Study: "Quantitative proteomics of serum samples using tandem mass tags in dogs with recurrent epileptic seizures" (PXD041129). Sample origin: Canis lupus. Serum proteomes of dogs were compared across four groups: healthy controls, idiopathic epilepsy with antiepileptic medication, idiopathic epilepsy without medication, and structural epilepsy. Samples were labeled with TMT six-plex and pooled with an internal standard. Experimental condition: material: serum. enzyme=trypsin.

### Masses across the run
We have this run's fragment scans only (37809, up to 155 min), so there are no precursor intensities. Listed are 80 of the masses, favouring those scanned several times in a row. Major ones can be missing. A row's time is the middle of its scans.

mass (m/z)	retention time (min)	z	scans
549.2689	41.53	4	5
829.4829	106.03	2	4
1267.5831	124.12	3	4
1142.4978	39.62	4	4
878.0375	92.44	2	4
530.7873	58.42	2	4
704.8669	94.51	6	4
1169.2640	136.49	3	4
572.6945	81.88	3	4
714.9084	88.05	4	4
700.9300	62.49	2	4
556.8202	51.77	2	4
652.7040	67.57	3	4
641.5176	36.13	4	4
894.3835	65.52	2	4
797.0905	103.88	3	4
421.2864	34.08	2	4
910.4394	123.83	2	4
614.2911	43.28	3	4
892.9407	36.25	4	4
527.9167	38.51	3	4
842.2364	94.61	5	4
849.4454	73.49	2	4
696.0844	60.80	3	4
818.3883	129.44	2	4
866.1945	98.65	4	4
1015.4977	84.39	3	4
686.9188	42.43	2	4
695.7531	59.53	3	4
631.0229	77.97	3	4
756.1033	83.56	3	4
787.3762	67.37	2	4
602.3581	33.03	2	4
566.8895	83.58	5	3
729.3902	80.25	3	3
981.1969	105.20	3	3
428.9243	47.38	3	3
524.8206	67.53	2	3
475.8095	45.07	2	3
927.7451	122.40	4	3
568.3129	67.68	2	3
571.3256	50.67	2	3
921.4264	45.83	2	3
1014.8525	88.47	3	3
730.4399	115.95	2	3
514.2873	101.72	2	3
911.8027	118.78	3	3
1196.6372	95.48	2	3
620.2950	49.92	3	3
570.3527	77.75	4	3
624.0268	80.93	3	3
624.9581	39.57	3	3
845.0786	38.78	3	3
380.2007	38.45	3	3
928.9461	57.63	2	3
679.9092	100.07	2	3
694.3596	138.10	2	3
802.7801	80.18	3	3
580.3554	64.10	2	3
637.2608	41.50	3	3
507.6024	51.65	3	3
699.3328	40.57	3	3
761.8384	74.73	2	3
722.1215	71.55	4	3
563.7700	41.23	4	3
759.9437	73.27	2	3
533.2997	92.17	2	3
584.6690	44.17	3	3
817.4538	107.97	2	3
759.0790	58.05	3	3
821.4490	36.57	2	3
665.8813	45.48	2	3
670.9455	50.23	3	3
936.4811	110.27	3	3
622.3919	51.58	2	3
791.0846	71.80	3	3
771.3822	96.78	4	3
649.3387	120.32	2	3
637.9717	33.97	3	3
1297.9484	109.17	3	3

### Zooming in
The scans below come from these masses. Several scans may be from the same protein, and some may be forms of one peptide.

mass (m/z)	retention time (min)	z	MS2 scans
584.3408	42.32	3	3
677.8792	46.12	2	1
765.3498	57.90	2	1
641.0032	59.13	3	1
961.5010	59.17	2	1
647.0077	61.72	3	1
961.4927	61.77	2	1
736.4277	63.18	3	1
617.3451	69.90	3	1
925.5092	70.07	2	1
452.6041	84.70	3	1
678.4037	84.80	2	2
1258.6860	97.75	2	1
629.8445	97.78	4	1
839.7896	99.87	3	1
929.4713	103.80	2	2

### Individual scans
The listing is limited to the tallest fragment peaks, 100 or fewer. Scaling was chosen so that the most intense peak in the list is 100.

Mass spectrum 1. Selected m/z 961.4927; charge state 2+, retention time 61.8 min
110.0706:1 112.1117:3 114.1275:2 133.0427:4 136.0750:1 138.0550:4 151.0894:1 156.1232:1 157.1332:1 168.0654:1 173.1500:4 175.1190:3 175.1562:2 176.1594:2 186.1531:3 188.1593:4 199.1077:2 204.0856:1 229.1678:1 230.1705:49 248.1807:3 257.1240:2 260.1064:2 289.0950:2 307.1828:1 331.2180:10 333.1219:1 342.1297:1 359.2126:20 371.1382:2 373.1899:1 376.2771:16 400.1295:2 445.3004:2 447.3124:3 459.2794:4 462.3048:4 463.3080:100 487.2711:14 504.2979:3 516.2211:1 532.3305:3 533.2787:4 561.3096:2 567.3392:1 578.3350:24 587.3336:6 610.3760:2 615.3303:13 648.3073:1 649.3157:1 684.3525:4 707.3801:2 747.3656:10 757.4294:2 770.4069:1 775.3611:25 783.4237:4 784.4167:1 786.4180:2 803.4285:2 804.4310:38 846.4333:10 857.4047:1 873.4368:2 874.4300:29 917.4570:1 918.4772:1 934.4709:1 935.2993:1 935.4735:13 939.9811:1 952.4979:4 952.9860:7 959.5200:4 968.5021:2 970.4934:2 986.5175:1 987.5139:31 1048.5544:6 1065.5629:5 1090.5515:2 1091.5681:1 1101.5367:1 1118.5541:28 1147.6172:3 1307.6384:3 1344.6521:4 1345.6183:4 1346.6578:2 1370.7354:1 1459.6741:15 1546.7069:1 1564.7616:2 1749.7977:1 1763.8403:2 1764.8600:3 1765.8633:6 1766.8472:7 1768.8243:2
Assigned peaks:
ion	m/z
y1+ +K[+229.1629]	376.2771
y2+ +S	463.3080
y3+ +N[+0.9840]	578.3350
y4+ +E	707.3801
y5+ +P	804.4310
y6+ +M	935.4735
y7+ +I	1048.5544
y8+ +V	1147.6172
b1+ +[+229.1629]-E	359.2126
b2+ +Q	487.2711
b3+ +Q	615.3303
b4+ +C[+57.0215]	775.3611
b5+ +V	874.4300
b6+ +I	987.5139
b7+ +M	1118.5541
b9+ +PE	1344.6521
b10+ +N[+0.9840]	1459.6741
b11+ +S	1546.7069
y2-H2O+	445.3004
y3-NH3+	561.3096
y5-H2O+	786.4180
y6-H2O+	917.4570
b5-NH3+	857.4047
b6-NH3+	970.4934
b7-NH3+	1101.5367
a1+	331.2180
a2+	459.2794
a3+	587.3336
a4+	747.3656
a5+	846.4333
a6+	959.5200
prec-NH3++	952.9860
int. QQ	257.1240
int. C[+57.0215]V	260.1064
int. QC[+57.0215]	289.0950
int. PEN[+0.9840]	342.1297
int. C[+57.0215]VI	373.1899
int. QQC[+57.0215]V	516.2211
immonium C(cam)	133.0427
tag ion	230.1705
Call: [+229.1629]-EQQC[+57.0215]VIMPEN[+0.9840]SK[+229.1629]
Confidence: high

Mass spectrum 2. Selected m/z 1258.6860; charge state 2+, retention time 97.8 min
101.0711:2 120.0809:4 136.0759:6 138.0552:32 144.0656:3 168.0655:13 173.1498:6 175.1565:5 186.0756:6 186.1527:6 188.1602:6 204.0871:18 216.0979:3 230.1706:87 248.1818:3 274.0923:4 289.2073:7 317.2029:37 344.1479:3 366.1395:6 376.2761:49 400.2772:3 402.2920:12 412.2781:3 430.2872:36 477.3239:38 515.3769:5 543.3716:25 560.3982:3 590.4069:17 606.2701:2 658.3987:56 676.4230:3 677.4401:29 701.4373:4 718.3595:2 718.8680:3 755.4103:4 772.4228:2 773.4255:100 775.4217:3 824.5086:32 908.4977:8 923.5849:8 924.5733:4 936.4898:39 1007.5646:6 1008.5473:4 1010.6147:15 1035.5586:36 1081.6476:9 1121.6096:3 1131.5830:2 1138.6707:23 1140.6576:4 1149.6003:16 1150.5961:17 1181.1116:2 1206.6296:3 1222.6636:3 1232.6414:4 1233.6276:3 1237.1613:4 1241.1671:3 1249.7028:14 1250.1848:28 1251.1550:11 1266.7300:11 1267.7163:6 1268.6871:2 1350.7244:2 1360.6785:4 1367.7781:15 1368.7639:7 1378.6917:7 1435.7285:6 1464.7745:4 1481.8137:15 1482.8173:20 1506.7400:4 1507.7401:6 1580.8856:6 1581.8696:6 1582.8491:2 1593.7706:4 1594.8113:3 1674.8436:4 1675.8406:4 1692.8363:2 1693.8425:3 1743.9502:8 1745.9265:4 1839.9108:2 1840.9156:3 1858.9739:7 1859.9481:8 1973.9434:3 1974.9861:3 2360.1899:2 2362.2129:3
Assigned peaks:
ion	m/z
y1+ +K[+229.1629]	376.2761
y2+ +T	477.3239
y3+ +L	590.4069
y4+ +S	677.4401
y5+ +F	824.5086
y6+ +V	923.5849
y7+ +S	1010.6147
y8+ +A	1081.6476
y9+ +G	1138.6707
y10+ +Q	1266.7300
y11+ +T	1367.7781
y12+ +N	1481.8137
y13+ +V	1580.8856
y14+ +Y	1743.9502
y15+ +D	1858.9739
b1+ +[+229.1629]-S	317.2029
b2+ +L	430.2872
b3+ +L	543.3716
b4+ +D	658.3987
b5+ +D	773.4255
b6+ +Y	936.4898
b7+ +V	1035.5586
b8+ +N	1149.6003
b11+ +TQG	1435.7285
b2-H2O+	412.2781
b5-H2O+	755.4103
b8-H2O+	1131.5830
b9-H2O+	1232.6414
b9-NH3+	1233.6276
b14-H2O+	1674.8436
b14-NH3+	1675.8406
a1+	289.2073
a2+	402.2920
a3+	515.3769
a6+	908.4977
a7+	1007.5646
a8+	1121.6096
prec-NH3++	1250.1848
int. NT	216.0979
int. LDD	344.1479
immonium Q	101.0711
immonium F	120.0809
immonium Y	136.0759
tag ion	230.1706
b8+ iso1	1150.5961
y12+ iso1	1482.8173
Call: [+229.1629]-SLLDDYVNTQGASVFSLTK[+229.1629]
Confidence: high

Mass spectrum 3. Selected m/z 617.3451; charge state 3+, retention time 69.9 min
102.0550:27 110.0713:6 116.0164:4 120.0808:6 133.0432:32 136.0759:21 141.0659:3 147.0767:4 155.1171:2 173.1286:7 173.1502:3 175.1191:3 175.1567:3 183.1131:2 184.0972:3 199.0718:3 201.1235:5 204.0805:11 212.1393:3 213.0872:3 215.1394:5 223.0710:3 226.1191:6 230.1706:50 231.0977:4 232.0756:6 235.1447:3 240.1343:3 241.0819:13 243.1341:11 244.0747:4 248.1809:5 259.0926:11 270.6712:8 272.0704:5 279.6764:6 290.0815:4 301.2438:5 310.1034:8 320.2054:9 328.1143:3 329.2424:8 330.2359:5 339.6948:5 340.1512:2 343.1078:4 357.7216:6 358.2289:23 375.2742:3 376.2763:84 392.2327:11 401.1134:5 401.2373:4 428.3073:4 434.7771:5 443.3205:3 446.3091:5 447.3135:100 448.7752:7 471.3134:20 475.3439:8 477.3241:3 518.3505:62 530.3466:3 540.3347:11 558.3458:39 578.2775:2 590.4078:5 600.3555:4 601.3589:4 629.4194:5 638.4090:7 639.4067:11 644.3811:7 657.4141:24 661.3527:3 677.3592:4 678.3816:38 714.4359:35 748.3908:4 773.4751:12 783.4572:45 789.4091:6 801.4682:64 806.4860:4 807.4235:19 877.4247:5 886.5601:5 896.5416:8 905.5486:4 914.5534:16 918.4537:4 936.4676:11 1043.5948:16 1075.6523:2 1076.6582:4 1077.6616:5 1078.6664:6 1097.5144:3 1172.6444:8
Assigned peaks:
ion	m/z
y1+ +K[+229.1629]	376.2763
y2+ +A	447.3135
y3+ +A	518.3505
y4+ +C[+57.0215]	678.3816
y4++	339.6948
y5+ +E	807.4235
y6+ +E	936.4676
b1+ +[+229.1629]-Q	358.2289
b2+ +L	471.3134
b3+ +S	558.3458
b4+ +V	657.4141
b5+ +G	714.4359
b6+ +S	801.4682
b7+ +I	914.5534
b8+ +E	1043.5948
b9+ +E	1172.6444
y4-NH3+	661.3527
y5-H2O+	789.4091
y6-H2O+	918.4537
b3-H2O+	540.3347
b4-H2O+	639.4067
b6-H2O+	783.4572
b7-H2O+	896.5416
a1+	330.2359
a2+	443.3205
a3+	530.3466
a4+	629.4194
a6+	773.4751
a7+	886.5601
int. LS-CO	173.1286
int. LS-H2O	183.1131
int. LS	201.1235
int. C[+57.0215]A-CO	204.0805
int. IE-CO	215.1394
int. EE-CO	231.0977
int. C[+57.0215]A	232.0756
int. EE-H2O	241.0819
int. IE	243.1341
int. EE	259.0926
int. EC[+57.0215]-H2O	272.0704
int. EC[+57.0215]	290.0815
immonium E	102.0550
immonium C(cam)	133.0432
tag ion	230.1706
Call: [+229.1629]-QLSVGSIEEC[+57.0215]AAK[+229.1629]
Confidence: fairly high
Probable second peptide in the scan: [+229.1629]-VVTDLTK[+229.1629] [z=2] - b2+ 428.3073, y2+ 477.3241, y3+ 590.4078, b4+ 644.3811, y5+ 806.4860, y6+ 905.5486

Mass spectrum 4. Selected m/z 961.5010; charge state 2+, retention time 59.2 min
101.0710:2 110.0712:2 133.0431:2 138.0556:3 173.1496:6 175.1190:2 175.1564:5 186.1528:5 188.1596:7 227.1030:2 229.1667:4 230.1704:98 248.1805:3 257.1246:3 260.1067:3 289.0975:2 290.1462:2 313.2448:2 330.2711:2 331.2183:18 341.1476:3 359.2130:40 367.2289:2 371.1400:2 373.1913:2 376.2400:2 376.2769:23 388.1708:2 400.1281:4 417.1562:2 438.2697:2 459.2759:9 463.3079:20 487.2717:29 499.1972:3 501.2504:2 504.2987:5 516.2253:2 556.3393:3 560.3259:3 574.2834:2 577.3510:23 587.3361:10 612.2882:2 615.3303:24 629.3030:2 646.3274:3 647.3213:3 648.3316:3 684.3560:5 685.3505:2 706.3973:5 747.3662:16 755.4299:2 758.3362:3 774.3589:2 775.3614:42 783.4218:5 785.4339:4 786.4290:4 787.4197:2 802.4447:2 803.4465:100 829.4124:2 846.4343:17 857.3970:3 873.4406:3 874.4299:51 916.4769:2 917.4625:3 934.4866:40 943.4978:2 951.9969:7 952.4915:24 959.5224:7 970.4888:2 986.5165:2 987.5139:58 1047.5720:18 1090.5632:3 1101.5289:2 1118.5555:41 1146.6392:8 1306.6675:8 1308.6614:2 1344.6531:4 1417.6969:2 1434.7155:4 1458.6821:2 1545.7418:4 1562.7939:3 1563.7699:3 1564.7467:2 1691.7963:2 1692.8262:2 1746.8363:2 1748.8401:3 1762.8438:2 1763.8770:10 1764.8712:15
Assigned peaks:
ion	m/z
y1+ +K[+229.1629]	376.2769
y2+ +S	463.3079
y3+ +N	577.3510
y4+ +E	706.3973
y5+ +P	803.4465
y6+ +M	934.4866
y7+ +I	1047.5720
y8+ +V	1146.6392
y9+ +C[+57.0215]	1306.6675
y11+ +QQ	1562.7939
b1+ +[+229.1629]-E	359.2130
b2+ +Q	487.2717
b3+ +Q	615.3303
b4+ +C[+57.0215]	775.3614
b5+ +V	874.4299
b6+ +I	987.5139
b7+ +M	1118.5555
b9+ +PE	1344.6531
b10+ +N	1458.6821
y3-NH3+	560.3259
y5-H2O+	785.4339
y6-H2O+	916.4769
y6-NH3+	917.4625
y10-NH3+	1417.6969
b4-NH3+	758.3362
b5-NH3+	857.3970
b6-NH3+	970.4888
b7-NH3+	1101.5289
a1+	331.2183
a2+	459.2759
a3+	587.3361
a4+	747.3662
a5+	846.4343
a6+	959.5224
a7+	1090.5632
prec-H2O++	951.9969
prec-NH3++	952.4915
int. PE	227.1030
int. QQ	257.1246
int. C[+57.0215]V	260.1067
int. QC[+57.0215]	289.0975
int. PEN	341.1476
int. C[+57.0215]VI	373.1913
int. QQC[+57.0215]	417.1562
int. QC[+57.0215]VI	501.2504
int. QQC[+57.0215]V	516.2253
immonium Q	101.0710
immonium C(cam)	133.0431
tag ion	230.1704
Call: [+229.1629]-EQQC[+57.0215]VIMPENSK[+229.1629] with an M+1 precursor
Confidence: high

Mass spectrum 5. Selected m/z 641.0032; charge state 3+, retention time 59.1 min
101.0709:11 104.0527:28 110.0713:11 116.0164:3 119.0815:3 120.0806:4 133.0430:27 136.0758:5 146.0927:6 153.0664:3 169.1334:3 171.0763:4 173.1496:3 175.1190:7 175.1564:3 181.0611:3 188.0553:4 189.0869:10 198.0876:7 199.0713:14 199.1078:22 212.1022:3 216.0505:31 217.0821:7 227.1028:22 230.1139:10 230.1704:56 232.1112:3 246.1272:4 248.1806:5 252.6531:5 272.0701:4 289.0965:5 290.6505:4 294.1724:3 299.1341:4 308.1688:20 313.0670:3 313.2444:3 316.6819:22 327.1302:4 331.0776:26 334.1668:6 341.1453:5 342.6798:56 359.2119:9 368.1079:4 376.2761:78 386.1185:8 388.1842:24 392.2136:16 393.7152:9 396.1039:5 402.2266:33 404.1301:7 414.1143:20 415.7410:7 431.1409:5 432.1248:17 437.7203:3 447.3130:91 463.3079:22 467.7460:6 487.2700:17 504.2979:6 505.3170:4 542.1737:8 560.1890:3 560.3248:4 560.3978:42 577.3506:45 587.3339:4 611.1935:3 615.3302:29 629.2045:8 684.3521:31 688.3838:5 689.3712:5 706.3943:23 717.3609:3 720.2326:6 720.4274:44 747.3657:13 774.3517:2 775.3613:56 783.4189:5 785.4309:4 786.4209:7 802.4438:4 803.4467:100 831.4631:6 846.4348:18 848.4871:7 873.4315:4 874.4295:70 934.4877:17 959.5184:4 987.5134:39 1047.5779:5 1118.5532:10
Against scan 1, the neutral mass is about 0.98 Da lighter. Shared peaks include that scan's b2+, b3+, b4+, b5+, b6+, b7+, y1+ and y2+. Moved by the same mass: that scan's y3+ to 577.3506, y4+ to 706.3943, y5+ to 803.4467, y6+ to 934.4877, y7+ to 1047.5779.
Assigned peaks:
ion	m/z
y1+ +K[+229.1629]	376.2761
y2+ +S	463.3079
y3+ +N	577.3506
y4+ +E	706.3943
y5+ +P	803.4467
y5++	402.2266
y6+ +M	934.4877
y6++	467.7460
y7+ +I	1047.5779
b1+ +[+229.1629]-E	359.2119
b2+ +Q	487.2700
b3+ +Q	615.3302
b4+ +C[+57.0215]	775.3613
b5+ +V	874.4295
b6+ +I	987.5134
b7+ +M	1118.5532
y3-NH3+	560.3248
y4-H2O+	688.3838
y4-NH3+	689.3712
y5-H2O+	785.4309
y5-NH3+	786.4209
y5-NH3++	393.7152
a3+	587.3339
a4+	747.3657
a5+	846.4348
a6+	959.5184
int. PE-CO	199.1078
int. PE	227.1028
int. QC[+57.0215]	289.0965
int. PEN	341.1453
immonium Q	101.0709
immonium M	104.0527
immonium C(cam)	133.0430
tag ion	230.1704
Call: [+229.1629]-EQQC[+57.0215]VIMPENSK[+229.1629]
Confidence: high

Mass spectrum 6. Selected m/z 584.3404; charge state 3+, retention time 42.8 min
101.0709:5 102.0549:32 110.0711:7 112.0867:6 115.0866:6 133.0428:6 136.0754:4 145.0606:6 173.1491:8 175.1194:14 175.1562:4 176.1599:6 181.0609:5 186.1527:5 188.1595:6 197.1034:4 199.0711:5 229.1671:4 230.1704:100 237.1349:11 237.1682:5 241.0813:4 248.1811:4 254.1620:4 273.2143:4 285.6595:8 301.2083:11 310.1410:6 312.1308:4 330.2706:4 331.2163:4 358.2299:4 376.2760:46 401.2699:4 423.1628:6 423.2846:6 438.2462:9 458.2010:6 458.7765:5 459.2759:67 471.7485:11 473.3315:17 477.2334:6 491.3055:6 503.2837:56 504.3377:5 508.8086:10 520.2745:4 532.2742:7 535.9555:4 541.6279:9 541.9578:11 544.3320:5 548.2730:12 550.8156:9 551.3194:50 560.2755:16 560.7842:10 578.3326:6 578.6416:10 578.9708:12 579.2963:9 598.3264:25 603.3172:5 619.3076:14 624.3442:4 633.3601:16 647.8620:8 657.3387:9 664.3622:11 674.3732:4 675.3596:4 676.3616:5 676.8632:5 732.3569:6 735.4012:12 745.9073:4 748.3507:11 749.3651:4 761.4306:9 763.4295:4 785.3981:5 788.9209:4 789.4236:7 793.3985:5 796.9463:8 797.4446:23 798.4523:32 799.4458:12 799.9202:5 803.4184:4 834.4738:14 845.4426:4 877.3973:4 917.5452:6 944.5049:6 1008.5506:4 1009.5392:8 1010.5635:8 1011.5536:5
Assigned peaks:
ion	m/z
y1+ +K[+229.1629]	376.2760
y2+ +Q	504.3377
y3+ +C[+57.0215]	664.3622
y4+ +A	735.4012
y5+ +V	834.4738
y7++ +ND	532.2742
b1+ +[+229.1629]-T	331.2163
b4+ +K[+229.1629]ND	917.5452
b4++	459.2759
b5++ +V	508.8086
b6++ +A	544.3320
b7++ +C[+57.0215]	624.3442
prec-H2O+++	578.3326
immonium Q	101.0709
immonium C(cam)	133.0428
tag ion	230.1704
Call: [+229.1629]-TK[+229.1629]NDVAC[+57.0215]QK[+229.1629]
Confidence: high

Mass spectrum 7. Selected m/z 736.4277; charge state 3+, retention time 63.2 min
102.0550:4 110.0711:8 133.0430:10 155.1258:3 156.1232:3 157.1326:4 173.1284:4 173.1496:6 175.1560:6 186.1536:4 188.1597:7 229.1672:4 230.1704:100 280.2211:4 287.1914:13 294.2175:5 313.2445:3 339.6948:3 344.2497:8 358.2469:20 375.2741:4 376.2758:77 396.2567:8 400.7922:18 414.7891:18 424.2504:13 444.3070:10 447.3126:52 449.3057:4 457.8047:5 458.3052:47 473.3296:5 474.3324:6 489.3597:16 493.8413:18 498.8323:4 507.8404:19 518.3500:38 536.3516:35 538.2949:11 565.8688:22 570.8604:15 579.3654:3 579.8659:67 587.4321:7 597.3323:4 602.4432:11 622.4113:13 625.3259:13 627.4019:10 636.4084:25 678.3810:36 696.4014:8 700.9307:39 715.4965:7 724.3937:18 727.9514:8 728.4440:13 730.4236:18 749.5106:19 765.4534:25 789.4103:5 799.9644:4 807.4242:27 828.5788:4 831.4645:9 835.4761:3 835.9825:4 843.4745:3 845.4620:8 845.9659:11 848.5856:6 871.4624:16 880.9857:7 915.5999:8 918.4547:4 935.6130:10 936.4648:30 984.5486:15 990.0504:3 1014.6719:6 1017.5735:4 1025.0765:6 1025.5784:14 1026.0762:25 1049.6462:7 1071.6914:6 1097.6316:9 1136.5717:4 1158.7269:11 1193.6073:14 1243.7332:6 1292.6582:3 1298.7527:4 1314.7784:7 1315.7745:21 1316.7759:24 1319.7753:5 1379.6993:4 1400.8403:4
Against scan 3, this peptide measures about 357.25 Da heavier. The peaks in common include scan 3's y1+, y2+, y3+, y4+, y4++, y5+ and y6+. Moved by the same mass: scan 3's b2+ to 828.5788 (b3+ here), b3+ to 915.5999 (b4+ here), b4+ to 1014.6719 (b5+ here), b5+ to 1071.6914 (b6+ here), b6+ to 1158.7269 (b7+ here).
Assigned peaks:
ion	m/z
y1+ +K[+229.1629]	376.2758
y2+ +A	447.3126
y3+ +A	518.3500
y4+ +C[+57.0215]	678.3810
y4++	339.6948
y5+ +E	807.4242
y6+ +E	936.4648
y8+ +SI	1136.5717
y9+ +G	1193.6073
y11+ +SV	1379.6993
b1+ +[+229.1629]-K[+229.1629]	587.4321
b1++	294.2175
b2++ +Q	358.2469
b3+ +L	828.5788
b3++	414.7891
b4+ +S	915.5999
b4++	458.3052
b5+ +V	1014.6719
b5++	507.8404
b6+ +G	1071.6914
b6++	536.3516
b7+ +S	1158.7269
b7++	579.8659
b8++ +I	636.4084
b9+ +E	1400.8403
b9++	700.9307
b10++ +E	765.4534
b11++ +C[+57.0215]	845.4620
b12++ +A	880.9857
y5-H2O+	789.4103
y6-H2O+	918.4547
b5-H2O++	498.8323
b7-H2O++	570.8604
b8-H2O++	627.4019
prec-H2O+++	730.4236
immonium E	102.0550
immonium C(cam)	133.0430
tag ion	230.1704
b11++ iso1	845.9659
Call: [+229.1629]-K[+229.1629]QLSVGSIEEC[+57.0215]AAK[+229.1629]
Confidence: high
Probable second peptide in the scan: [+229.1629]-GHNSVFLLK[+229.1629] [z=2] - b2+ 424.2504, y2+ 489.3597, b3+ 538.2949, y3+ 602.4432, b4+ 625.3259, b5+ 724.3937, y4+ 749.5106, y5+ 848.5856, b6+ 871.4624, y6+ 935.6130, b7+ 984.5486, b8+ 1097.6316

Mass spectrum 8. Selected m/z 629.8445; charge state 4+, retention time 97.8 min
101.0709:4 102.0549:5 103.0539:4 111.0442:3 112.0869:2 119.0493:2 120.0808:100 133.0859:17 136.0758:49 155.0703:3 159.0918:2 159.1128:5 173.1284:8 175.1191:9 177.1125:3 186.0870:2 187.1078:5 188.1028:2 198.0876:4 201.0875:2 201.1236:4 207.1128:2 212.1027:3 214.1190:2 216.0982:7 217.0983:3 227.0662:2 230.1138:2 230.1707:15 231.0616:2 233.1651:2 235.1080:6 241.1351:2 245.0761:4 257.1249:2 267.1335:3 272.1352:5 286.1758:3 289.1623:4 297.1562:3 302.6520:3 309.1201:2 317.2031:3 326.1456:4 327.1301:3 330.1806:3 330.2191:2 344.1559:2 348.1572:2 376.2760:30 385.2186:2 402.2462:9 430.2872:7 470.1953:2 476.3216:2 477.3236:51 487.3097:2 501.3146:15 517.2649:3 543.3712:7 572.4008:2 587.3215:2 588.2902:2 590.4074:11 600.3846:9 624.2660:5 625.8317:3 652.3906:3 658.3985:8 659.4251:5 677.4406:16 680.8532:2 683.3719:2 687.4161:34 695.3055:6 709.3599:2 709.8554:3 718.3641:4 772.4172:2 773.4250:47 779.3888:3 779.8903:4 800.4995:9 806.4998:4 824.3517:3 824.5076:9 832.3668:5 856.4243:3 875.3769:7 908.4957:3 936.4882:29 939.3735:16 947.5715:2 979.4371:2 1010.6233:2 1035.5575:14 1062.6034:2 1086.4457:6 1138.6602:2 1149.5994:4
The same neutral mass as scan 2, in a different charge state and at about the same time. The peaks in common include that scan's b7+, b8+, y1+, y2+, y3+, y4+, y5+ and y9+.
Assigned peaks:
ion	m/z
y1+ +K[+229.1629]	376.2760
y2+ +T	477.3236
y3+ +L	590.4074
y4+ +S	677.4406
y5+ +F	824.5076
y9+	1138.6602
b1+ +[+229.1629]-S	317.2031
b2+ +L	430.2872
b3+ +L	543.3712
b4+ +D	658.3985
b5+ +D	773.4250
b6+ +Y	936.4882
b7+ +V	1035.5575
b8+ +N	1149.5994
y3-H2O+	572.4008
y4-H2O+	659.4251
y4-H2O++	330.2191
y5-H2O+	806.4998
a6+	908.4957
int. SV-CO	159.1128
int. SL-CO	173.1284
int. QG	186.0870
int. SV	187.1078
int. NT-CO	188.1028
int. NT-H2O	198.0876
int. SL	201.1236
int. FS-CO	207.1128
int. TQ-H2O	212.1027
int. VN	214.1190
int. NT	216.0982
int. FS-H2O	217.0983
int. TQ	230.1138
int. DD	231.0616
int. FS	235.1080
int. QGA	257.1249
int. NTQ-H2O	326.1456
int. NTQ	344.1559
immonium Q	101.0709
immonium F	120.0808
immonium Y	136.0758
tag ion	230.1707
Call: [+229.1629]-SLLDDYVNTQGASVFSLTK[+229.1629]
Confidence: high

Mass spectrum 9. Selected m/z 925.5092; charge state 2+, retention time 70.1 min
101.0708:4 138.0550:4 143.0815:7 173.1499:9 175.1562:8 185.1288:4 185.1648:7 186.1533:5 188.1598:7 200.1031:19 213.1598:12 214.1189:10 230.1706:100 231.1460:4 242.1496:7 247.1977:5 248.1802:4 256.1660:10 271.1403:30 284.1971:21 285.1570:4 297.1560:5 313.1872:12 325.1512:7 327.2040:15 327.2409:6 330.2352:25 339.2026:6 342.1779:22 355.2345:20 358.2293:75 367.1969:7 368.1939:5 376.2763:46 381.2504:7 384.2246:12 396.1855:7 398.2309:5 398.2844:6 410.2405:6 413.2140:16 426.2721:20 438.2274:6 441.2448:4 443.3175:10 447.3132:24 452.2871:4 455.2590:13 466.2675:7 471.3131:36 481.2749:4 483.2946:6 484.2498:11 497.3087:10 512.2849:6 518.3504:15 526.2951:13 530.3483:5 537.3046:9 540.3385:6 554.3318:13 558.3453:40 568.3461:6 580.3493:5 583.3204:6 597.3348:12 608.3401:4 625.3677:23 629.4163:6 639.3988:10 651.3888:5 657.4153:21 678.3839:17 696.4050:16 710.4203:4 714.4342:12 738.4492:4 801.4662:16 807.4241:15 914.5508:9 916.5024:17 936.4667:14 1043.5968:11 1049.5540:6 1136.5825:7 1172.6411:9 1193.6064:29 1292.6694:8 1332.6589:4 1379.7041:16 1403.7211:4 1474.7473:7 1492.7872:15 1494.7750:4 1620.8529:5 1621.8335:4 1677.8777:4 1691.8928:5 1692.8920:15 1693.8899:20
The same neutral mass as scan 3, in a different charge state and at about the same time. Recurring here: that scan's b8+, b9+, y1+, y2+, y3+, y4+, y5+ and y6+.
Assigned peaks:
ion	m/z
y1+ +K[+229.1629]	376.2763
y2+ +A	447.3132
y3+ +A	518.3504
y4+ +C[+57.0215]	678.3839
y5+ +E	807.4241
y6+ +E	936.4667
y7+ +I	1049.5540
y8+ +S	1136.5825
y9+ +G	1193.6064
y10+ +V	1292.6694
y11+ +S	1379.7041
y12+ +L	1492.7872
b1+ +[+229.1629]-Q	358.2293
b2+ +L	471.3131
b3+ +S	558.3453
b4+ +V	657.4153
b5+ +G	714.4342
b6+ +S	801.4662
b7+ +I	914.5508
b8+ +E	1043.5968
b9+ +E	1172.6411
b10+ +C[+57.0215]	1332.6589
b12+ +AA	1474.7473
b3-H2O+	540.3385
b4-H2O+	639.3988
a1+	330.2352
a2+	443.3175
a3+	530.3483
a4+	629.4163
prec-H2O++	916.5024
int. AA	143.0815
immonium Q	101.0708
tag ion	230.1706
Call: [+229.1629]-QLSVGSIEEC[+57.0215]AAK[+229.1629]
Confidence: high

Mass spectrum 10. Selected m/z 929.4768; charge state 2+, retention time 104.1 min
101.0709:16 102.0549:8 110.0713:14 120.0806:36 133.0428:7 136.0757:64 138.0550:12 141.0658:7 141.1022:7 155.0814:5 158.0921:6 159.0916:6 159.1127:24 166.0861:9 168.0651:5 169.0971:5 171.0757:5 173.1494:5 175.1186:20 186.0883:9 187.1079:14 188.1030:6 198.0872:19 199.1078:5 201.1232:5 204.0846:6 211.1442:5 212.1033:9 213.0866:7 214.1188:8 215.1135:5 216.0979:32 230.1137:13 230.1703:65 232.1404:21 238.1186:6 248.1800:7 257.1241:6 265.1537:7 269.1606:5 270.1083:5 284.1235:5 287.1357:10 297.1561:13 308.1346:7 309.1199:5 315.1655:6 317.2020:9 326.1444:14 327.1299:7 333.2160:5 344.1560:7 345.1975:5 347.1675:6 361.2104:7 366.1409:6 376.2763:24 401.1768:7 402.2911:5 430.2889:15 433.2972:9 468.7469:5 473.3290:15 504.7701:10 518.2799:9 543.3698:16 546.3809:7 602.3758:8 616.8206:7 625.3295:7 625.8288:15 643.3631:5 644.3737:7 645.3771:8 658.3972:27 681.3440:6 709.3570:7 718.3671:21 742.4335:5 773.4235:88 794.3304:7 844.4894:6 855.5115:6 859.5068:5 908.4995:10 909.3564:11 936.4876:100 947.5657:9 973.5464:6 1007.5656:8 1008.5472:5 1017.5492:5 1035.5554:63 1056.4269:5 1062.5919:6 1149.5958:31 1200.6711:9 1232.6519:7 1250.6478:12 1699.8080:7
Against scan 8, this peptide measures about 658.41 Da lighter. Recurring here: that scan's b1+, b2+, b3+, b4+, b5+, b6+, b7+ and b8+.
Assigned peaks:
ion	m/z
y1+ +F	166.0861
y2+ +V	265.1537
y7+	709.3570
b1+ +[+229.1629]-S	317.2020
b2+ +L	430.2889
b3+ +L	543.3698
b4+ +D	658.3972
b5+ +D	773.4235
b6+ +Y	936.4876
b7+ +V	1035.5554
b8+ +N	1149.5958
b9+ +T	1250.6478
b7-H2O+	1017.5492
a2+	402.2911
a7+	1007.5656
int. GAS-H2O	198.0872
int. GAS	216.0979
int. QGA	257.1241
int. TQG	287.1357
int. VNT-H2O	297.1561
int. VNT	315.1655
int. NTQ-H2O	326.1444
int. NTQ	344.1560
int. NTQG	401.1768
immonium Q	101.0709
immonium F	120.0806
immonium Y	136.0757
tag ion	230.1703
Call: [+229.1629]-SLLDDYVNTQGASVF
Confidence: high

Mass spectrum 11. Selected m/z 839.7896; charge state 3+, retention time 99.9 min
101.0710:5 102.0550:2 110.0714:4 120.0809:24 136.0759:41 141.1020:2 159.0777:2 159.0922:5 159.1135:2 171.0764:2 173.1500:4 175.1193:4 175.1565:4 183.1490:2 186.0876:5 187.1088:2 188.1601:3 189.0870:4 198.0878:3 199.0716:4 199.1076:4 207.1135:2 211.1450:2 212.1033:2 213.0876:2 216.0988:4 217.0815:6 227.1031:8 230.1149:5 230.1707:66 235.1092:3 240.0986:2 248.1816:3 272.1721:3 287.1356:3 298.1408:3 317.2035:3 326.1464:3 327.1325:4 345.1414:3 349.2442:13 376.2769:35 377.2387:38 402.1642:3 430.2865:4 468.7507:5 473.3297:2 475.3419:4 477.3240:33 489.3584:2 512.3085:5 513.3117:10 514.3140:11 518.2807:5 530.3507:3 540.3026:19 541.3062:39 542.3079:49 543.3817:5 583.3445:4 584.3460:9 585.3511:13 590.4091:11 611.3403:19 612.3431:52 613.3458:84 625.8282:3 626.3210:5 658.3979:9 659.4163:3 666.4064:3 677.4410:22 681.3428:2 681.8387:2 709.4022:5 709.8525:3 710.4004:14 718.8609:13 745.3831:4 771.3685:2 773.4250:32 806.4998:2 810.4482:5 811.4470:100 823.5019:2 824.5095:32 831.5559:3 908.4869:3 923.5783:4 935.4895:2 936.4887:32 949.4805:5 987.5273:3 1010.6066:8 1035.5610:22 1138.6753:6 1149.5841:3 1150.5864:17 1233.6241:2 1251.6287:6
Against scan 2, the neutral mass is about 0.99 Da heavier. Recurring here: that scan's y1+, y2+, y3+, y4+, y5+, y6+, y7+ and y9+. Shifted by that mass: scan 2's b8+ to 1150.5864.
Assigned peaks:
ion	m/z
y1+ +K[+229.1629]	376.2769
y2+ +T	477.3240
y3+ +L	590.4091
y4+ +S	677.4410
y5+ +F	824.5095
y6+ +V	923.5783
y7+ +S	1010.6066
y9+ +GA	1138.6753
b1+ +[+229.1629]-S	317.2035
b2+ +L	430.2865
b4+ +LD	658.3979
b5+ +D	773.4250
b6+ +Y	936.4887
b7+ +V	1035.5610
b8+ +N[+0.9840]	1150.5864
b9+ +T	1251.6287
y5-H2O+	806.4998
b9-H2O+	1233.6241
int. GAS-H2O	198.0878
int. GAS	216.0988
int. TQG	287.1356
int. N[+0.9840]TQ-H2O	327.1325
int. N[+0.9840]TQ	345.1414
int. N[+0.9840]TQG	402.1642
immonium Q	101.0710
immonium F	120.0809
immonium Y	136.0759
tag ion	230.1707
Call: [+229.1629]-SLLDDYVN[+0.9840]TQGASVFSLTK[+229.1629]
Confidence: high

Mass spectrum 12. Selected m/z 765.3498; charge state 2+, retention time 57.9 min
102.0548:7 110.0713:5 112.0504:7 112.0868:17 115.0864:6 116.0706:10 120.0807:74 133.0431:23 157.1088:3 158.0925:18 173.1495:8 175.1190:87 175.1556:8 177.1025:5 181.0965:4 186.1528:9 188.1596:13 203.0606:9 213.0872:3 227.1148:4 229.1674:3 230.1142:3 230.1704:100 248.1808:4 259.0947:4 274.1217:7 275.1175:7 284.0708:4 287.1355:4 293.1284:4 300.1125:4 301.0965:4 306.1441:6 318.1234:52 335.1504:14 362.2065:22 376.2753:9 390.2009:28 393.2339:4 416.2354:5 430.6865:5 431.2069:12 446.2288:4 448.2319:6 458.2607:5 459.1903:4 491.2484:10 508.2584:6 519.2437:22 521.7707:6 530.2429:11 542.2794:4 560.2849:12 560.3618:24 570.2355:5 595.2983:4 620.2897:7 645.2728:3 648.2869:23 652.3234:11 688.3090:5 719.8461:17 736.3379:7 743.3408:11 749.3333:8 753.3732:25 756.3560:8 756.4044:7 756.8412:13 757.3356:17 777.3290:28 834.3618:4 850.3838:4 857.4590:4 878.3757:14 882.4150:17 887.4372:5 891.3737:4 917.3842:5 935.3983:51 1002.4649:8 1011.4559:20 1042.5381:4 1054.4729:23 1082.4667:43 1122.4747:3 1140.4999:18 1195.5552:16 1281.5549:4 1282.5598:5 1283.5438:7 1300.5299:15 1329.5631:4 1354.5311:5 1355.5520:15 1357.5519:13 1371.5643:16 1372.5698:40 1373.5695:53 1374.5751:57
Assigned peaks:
ion	m/z
y1+ +R	175.1190
y2+ +C[+57.0215]	335.1504
y3+ +I	448.2319
y4+ +F	595.2983
y5+ +G	652.3234
y6+ +T	753.3732
y7+ +E	882.4150
y8+ +E	1011.4559
y9+ +E	1140.4999
b1+ +[+229.1629]-C[+57.0215]	390.2009
b2+ +E	519.2437
b3+ +E	648.2869
b4+ +E	777.3290
b5+ +T	878.3757
b6+ +G	935.3983
b7+ +F	1082.4667
b8+ +I	1195.5552
y1-H2O+	157.1088
y1-NH3+	158.0925
y2-NH3+	318.1234
y3-NH3+	431.2069
y6-NH3+	736.3379
b6-H2O+	917.3842
a1+	362.2065
a2+	491.2484
a3+	620.2897
a4+	749.3333
a5+	850.3838
a7+	1054.4729
prec-NH3++	756.8412
int. EE	259.0947
int. IC[+57.0215]	274.1217
int. TGF	306.1441
immonium E	102.0548
immonium R-NH3	112.0868
immonium F	120.0807
immonium C(cam)	133.0431
tag ion	230.1704
Call: [+229.1629]-C[+57.0215]EEETGFIC[+57.0215]R
Confidence: high

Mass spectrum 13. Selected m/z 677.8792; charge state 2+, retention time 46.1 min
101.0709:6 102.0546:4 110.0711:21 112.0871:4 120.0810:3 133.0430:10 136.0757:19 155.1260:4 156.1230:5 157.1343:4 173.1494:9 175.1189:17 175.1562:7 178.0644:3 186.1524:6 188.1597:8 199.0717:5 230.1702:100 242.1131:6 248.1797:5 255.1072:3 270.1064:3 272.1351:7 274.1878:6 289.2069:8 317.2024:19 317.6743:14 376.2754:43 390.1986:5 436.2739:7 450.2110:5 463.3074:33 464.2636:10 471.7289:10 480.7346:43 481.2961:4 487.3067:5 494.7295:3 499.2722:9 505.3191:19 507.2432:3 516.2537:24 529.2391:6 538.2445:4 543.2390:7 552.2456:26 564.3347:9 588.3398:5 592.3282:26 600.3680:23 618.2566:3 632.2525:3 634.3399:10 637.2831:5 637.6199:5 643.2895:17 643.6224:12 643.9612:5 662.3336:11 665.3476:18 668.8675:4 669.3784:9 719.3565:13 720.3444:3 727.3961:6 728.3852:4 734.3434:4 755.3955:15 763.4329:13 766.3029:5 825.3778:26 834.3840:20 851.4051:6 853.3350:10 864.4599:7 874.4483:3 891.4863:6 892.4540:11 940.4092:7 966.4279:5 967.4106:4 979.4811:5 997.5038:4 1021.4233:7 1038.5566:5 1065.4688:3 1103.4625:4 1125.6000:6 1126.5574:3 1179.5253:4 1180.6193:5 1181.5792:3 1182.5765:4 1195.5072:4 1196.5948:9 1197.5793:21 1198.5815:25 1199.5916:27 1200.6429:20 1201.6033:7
Assigned peaks:
ion	m/z
y1+ +K[+229.1629]	376.2754
y2+ +S	463.3074
y3+ +H	600.3680
y4+ +Y	763.4329
y5+ +Q	891.4863
y6+ +F	1038.5566
b1+ +[+229.1629]-S	317.2024
b2+ +F	464.2636
b3+ +Q	592.3282
b4+ +Y	755.3955
b5+ +H	892.4540
b6+ +S	979.4811
b5-H2O+	874.4483
a1+	289.2069
a2+	436.2739
a3+	564.3347
a4+	727.3961
a5+	864.4599
prec-H2O++	668.8675
immonium Q	101.0709
immonium H	110.0711
immonium F	120.0810
immonium Y	136.0757
tag ion	230.1702
Call: [+229.1629]-SFQYHSK[+229.1629]
Confidence: high
Probable second peptide in the scan: [+229.1629]-C[+57.0215]C[+57.0215]SESLVNR [z=2] - y1+ 175.1189, b4+ 766.3029, b5+ 853.3350, b6+ 966.4279, b8+ 1179.5253

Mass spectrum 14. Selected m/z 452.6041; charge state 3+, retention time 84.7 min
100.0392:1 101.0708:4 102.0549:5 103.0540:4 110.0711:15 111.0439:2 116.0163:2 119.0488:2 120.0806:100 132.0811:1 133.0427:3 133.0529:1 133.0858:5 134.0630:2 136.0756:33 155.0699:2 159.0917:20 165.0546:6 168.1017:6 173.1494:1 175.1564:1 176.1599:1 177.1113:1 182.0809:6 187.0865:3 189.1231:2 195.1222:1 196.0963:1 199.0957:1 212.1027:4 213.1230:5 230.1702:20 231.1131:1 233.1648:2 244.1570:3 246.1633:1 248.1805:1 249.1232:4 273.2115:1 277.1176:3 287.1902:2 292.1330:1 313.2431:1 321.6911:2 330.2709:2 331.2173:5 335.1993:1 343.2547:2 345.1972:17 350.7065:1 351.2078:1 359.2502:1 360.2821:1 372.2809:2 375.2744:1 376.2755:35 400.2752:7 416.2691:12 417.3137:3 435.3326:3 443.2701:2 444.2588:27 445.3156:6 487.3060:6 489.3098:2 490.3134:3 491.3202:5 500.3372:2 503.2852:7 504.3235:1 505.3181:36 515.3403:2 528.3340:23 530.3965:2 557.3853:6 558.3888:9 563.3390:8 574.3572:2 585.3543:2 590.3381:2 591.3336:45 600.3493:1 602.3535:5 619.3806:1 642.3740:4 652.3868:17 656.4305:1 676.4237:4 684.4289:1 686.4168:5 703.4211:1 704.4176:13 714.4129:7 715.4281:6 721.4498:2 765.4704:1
Assigned peaks:
ion	m/z
y1+ +K[+229.1629]	376.2755
y2+ +E	505.3181
y3+ +F	652.3868
y4+ +L	765.4704
b1+ +[+229.1629]-D	345.1972
b3+ +VF	591.3336
b4+ +L	704.4176
y1-NH3+	359.2502
y2-H2O+	487.3060
y2-H2O++	244.1570
a2+	416.2691
a3+	563.3390
a4+	676.4237
int. FE-CO	249.1232
int. FE	277.1176
immonium E	102.0549
immonium F	120.0806
tag ion	230.1702
Call: [+229.1629]-DVFLFEK[+229.1629]
Confidence: high

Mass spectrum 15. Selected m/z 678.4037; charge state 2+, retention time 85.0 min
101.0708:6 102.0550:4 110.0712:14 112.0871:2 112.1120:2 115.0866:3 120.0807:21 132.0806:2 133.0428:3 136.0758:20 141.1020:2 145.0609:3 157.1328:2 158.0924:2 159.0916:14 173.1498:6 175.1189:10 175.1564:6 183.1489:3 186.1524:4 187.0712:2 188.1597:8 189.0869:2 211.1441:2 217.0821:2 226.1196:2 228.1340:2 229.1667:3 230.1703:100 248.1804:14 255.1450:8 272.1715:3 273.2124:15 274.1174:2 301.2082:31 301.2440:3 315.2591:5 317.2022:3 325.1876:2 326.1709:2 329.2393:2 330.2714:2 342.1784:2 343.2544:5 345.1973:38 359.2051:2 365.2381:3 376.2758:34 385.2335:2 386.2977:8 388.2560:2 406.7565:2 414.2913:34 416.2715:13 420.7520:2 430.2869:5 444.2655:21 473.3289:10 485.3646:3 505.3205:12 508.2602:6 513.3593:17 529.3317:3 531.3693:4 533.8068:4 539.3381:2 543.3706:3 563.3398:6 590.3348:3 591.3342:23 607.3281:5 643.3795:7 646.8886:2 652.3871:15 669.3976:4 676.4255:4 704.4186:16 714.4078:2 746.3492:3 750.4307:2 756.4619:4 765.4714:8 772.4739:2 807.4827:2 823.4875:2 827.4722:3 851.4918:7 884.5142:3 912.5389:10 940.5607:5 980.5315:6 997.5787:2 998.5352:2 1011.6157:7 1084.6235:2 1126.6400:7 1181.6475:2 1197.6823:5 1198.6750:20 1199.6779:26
Same neutral mass as scan 14, in a different charge state and at about the same time. Shared peaks include that scan's b1+, b3+, b4+, y1+, y2+, y3+ and y4+.
Assigned peaks:
ion	m/z
y1+ +K[+229.1629]	376.2758
y2+ +E	505.3205
y3+ +F	652.3871
y4+ +L	765.4714
y5+ +F	912.5389
y6+ +V	1011.6157
b1+ +[+229.1629]-D	345.1973
b2+ +V	444.2655
b3+ +F	591.3342
b4+ +L	704.4186
b5+ +F	851.4918
b6+ +E	980.5315
a1+	317.2022
a2+	416.2715
a3+	563.3398
a4+	676.4255
a5+	823.4875
prec-H2O++	669.3976
immonium E	102.0550
immonium F	120.0807
tag ion	230.1703
Call: [+229.1629]-DVFLFEK[+229.1629]
Confidence: high

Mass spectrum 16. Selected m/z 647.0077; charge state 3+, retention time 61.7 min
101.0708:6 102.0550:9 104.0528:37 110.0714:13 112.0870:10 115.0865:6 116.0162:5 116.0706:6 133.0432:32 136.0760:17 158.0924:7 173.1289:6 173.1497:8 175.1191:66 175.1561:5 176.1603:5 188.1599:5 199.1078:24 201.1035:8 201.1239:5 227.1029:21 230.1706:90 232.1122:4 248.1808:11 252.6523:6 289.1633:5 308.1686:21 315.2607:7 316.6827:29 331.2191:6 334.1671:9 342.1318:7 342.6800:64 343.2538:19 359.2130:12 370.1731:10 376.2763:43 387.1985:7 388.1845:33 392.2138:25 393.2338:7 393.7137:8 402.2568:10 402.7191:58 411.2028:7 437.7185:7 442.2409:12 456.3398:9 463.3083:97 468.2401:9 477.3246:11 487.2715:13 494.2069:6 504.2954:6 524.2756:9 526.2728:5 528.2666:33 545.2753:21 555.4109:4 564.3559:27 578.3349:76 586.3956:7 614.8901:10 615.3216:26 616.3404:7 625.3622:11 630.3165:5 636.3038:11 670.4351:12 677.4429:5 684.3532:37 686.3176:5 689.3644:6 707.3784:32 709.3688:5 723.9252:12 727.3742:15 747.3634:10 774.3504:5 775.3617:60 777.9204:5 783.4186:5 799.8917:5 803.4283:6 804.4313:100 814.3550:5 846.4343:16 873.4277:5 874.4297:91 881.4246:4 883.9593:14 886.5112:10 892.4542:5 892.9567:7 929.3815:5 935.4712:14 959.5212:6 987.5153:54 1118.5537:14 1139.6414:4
Assigned peaks:
ion	m/z
y1+ +K[+229.1629]	376.2763
y2+ +S	463.3083
y3+ +N[+0.9840]	578.3349
y4+ +E	707.3784
y5+ +P	804.4313
y5++	402.7191
b1+ +[+229.1629]-E	359.2130
b2+ +Q	487.2715
b4+ +QC[+57.0215]	775.3617
b5+ +V	874.4297
b6+ +I	987.5153
y4-H2O+	689.3644
y5-H2O++	393.7137
a1+	331.2191
a4+	747.3634
a5+	846.4343
a6+	959.5212
int. PE-CO	199.1078
int. PE	227.1029
int. PEN[+0.9840]	342.1318
immonium Q	101.0708
immonium E	102.0550
immonium M	104.0528
immonium C(cam)	133.0432
tag ion	230.1706
Call: [+229.1629]-EQQC[+57.0215]VIM[+15.9949]PEN[+0.9840]SK[+229.1629] with an M+1 precursor
Confidence: fairly high

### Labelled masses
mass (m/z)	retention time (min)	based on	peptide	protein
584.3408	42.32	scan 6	[+229.1629]-TK[+229.1629]NDVAC[+57.0215]QK[+229.1629]	PLG
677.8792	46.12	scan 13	[+229.1629]-SFQYHSK[+229.1629]	PLG
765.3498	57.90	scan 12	[+229.1629]-C[+57.0215]EEETGFIC[+57.0215]R	PLG
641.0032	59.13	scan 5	[+229.1629]-EQQC[+57.0215]VIMPENSK[+229.1629]	PLG
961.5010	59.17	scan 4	[+229.1629]-EQQC[+57.0215]VIMPENSK[+229.1629] with an M+1 precursor	PLG
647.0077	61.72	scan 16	[+229.1629]-EQQC[+57.0215]VIM[+15.9949]PEN[+0.9840]SK[+229.1629] with an M+1 precursor	PLG
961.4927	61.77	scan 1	[+229.1629]-EQQC[+57.0215]VIMPEN[+0.9840]SK[+229.1629]	PLG
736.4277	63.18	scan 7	[+229.1629]-K[+229.1629]QLSVGSIEEC[+57.0215]AAK[+229.1629]	PLG
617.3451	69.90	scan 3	[+229.1629]-QLSVGSIEEC[+57.0215]AAK[+229.1629]	PLG
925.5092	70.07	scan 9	[+229.1629]-QLSVGSIEEC[+57.0215]AAK[+229.1629]	PLG
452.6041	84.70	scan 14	[+229.1629]-DVFLFEK[+229.1629]	PLG
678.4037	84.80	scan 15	[+229.1629]-DVFLFEK[+229.1629]	PLG
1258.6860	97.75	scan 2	[+229.1629]-SLLDDYVNTQGASVFSLTK[+229.1629]	PLG
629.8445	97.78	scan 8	[+229.1629]-SLLDDYVNTQGASVFSLTK[+229.1629]	PLG
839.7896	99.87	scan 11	[+229.1629]-SLLDDYVN[+0.9840]TQGASVFSLTK[+229.1629]	PLG
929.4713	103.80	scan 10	[+229.1629]-SLLDDYVNTQGASVF	PLG

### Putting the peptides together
- Scans 1, 2, 3, 4, 5, 6, 7, 8, 9, 10, 11, 12, 13, 14, 15 and 16: 9 peptides of Plasminogen (PLG, A0A8C0N481). These scans cover residues 20-81, 90-96 and 118-126 of its 812 residues.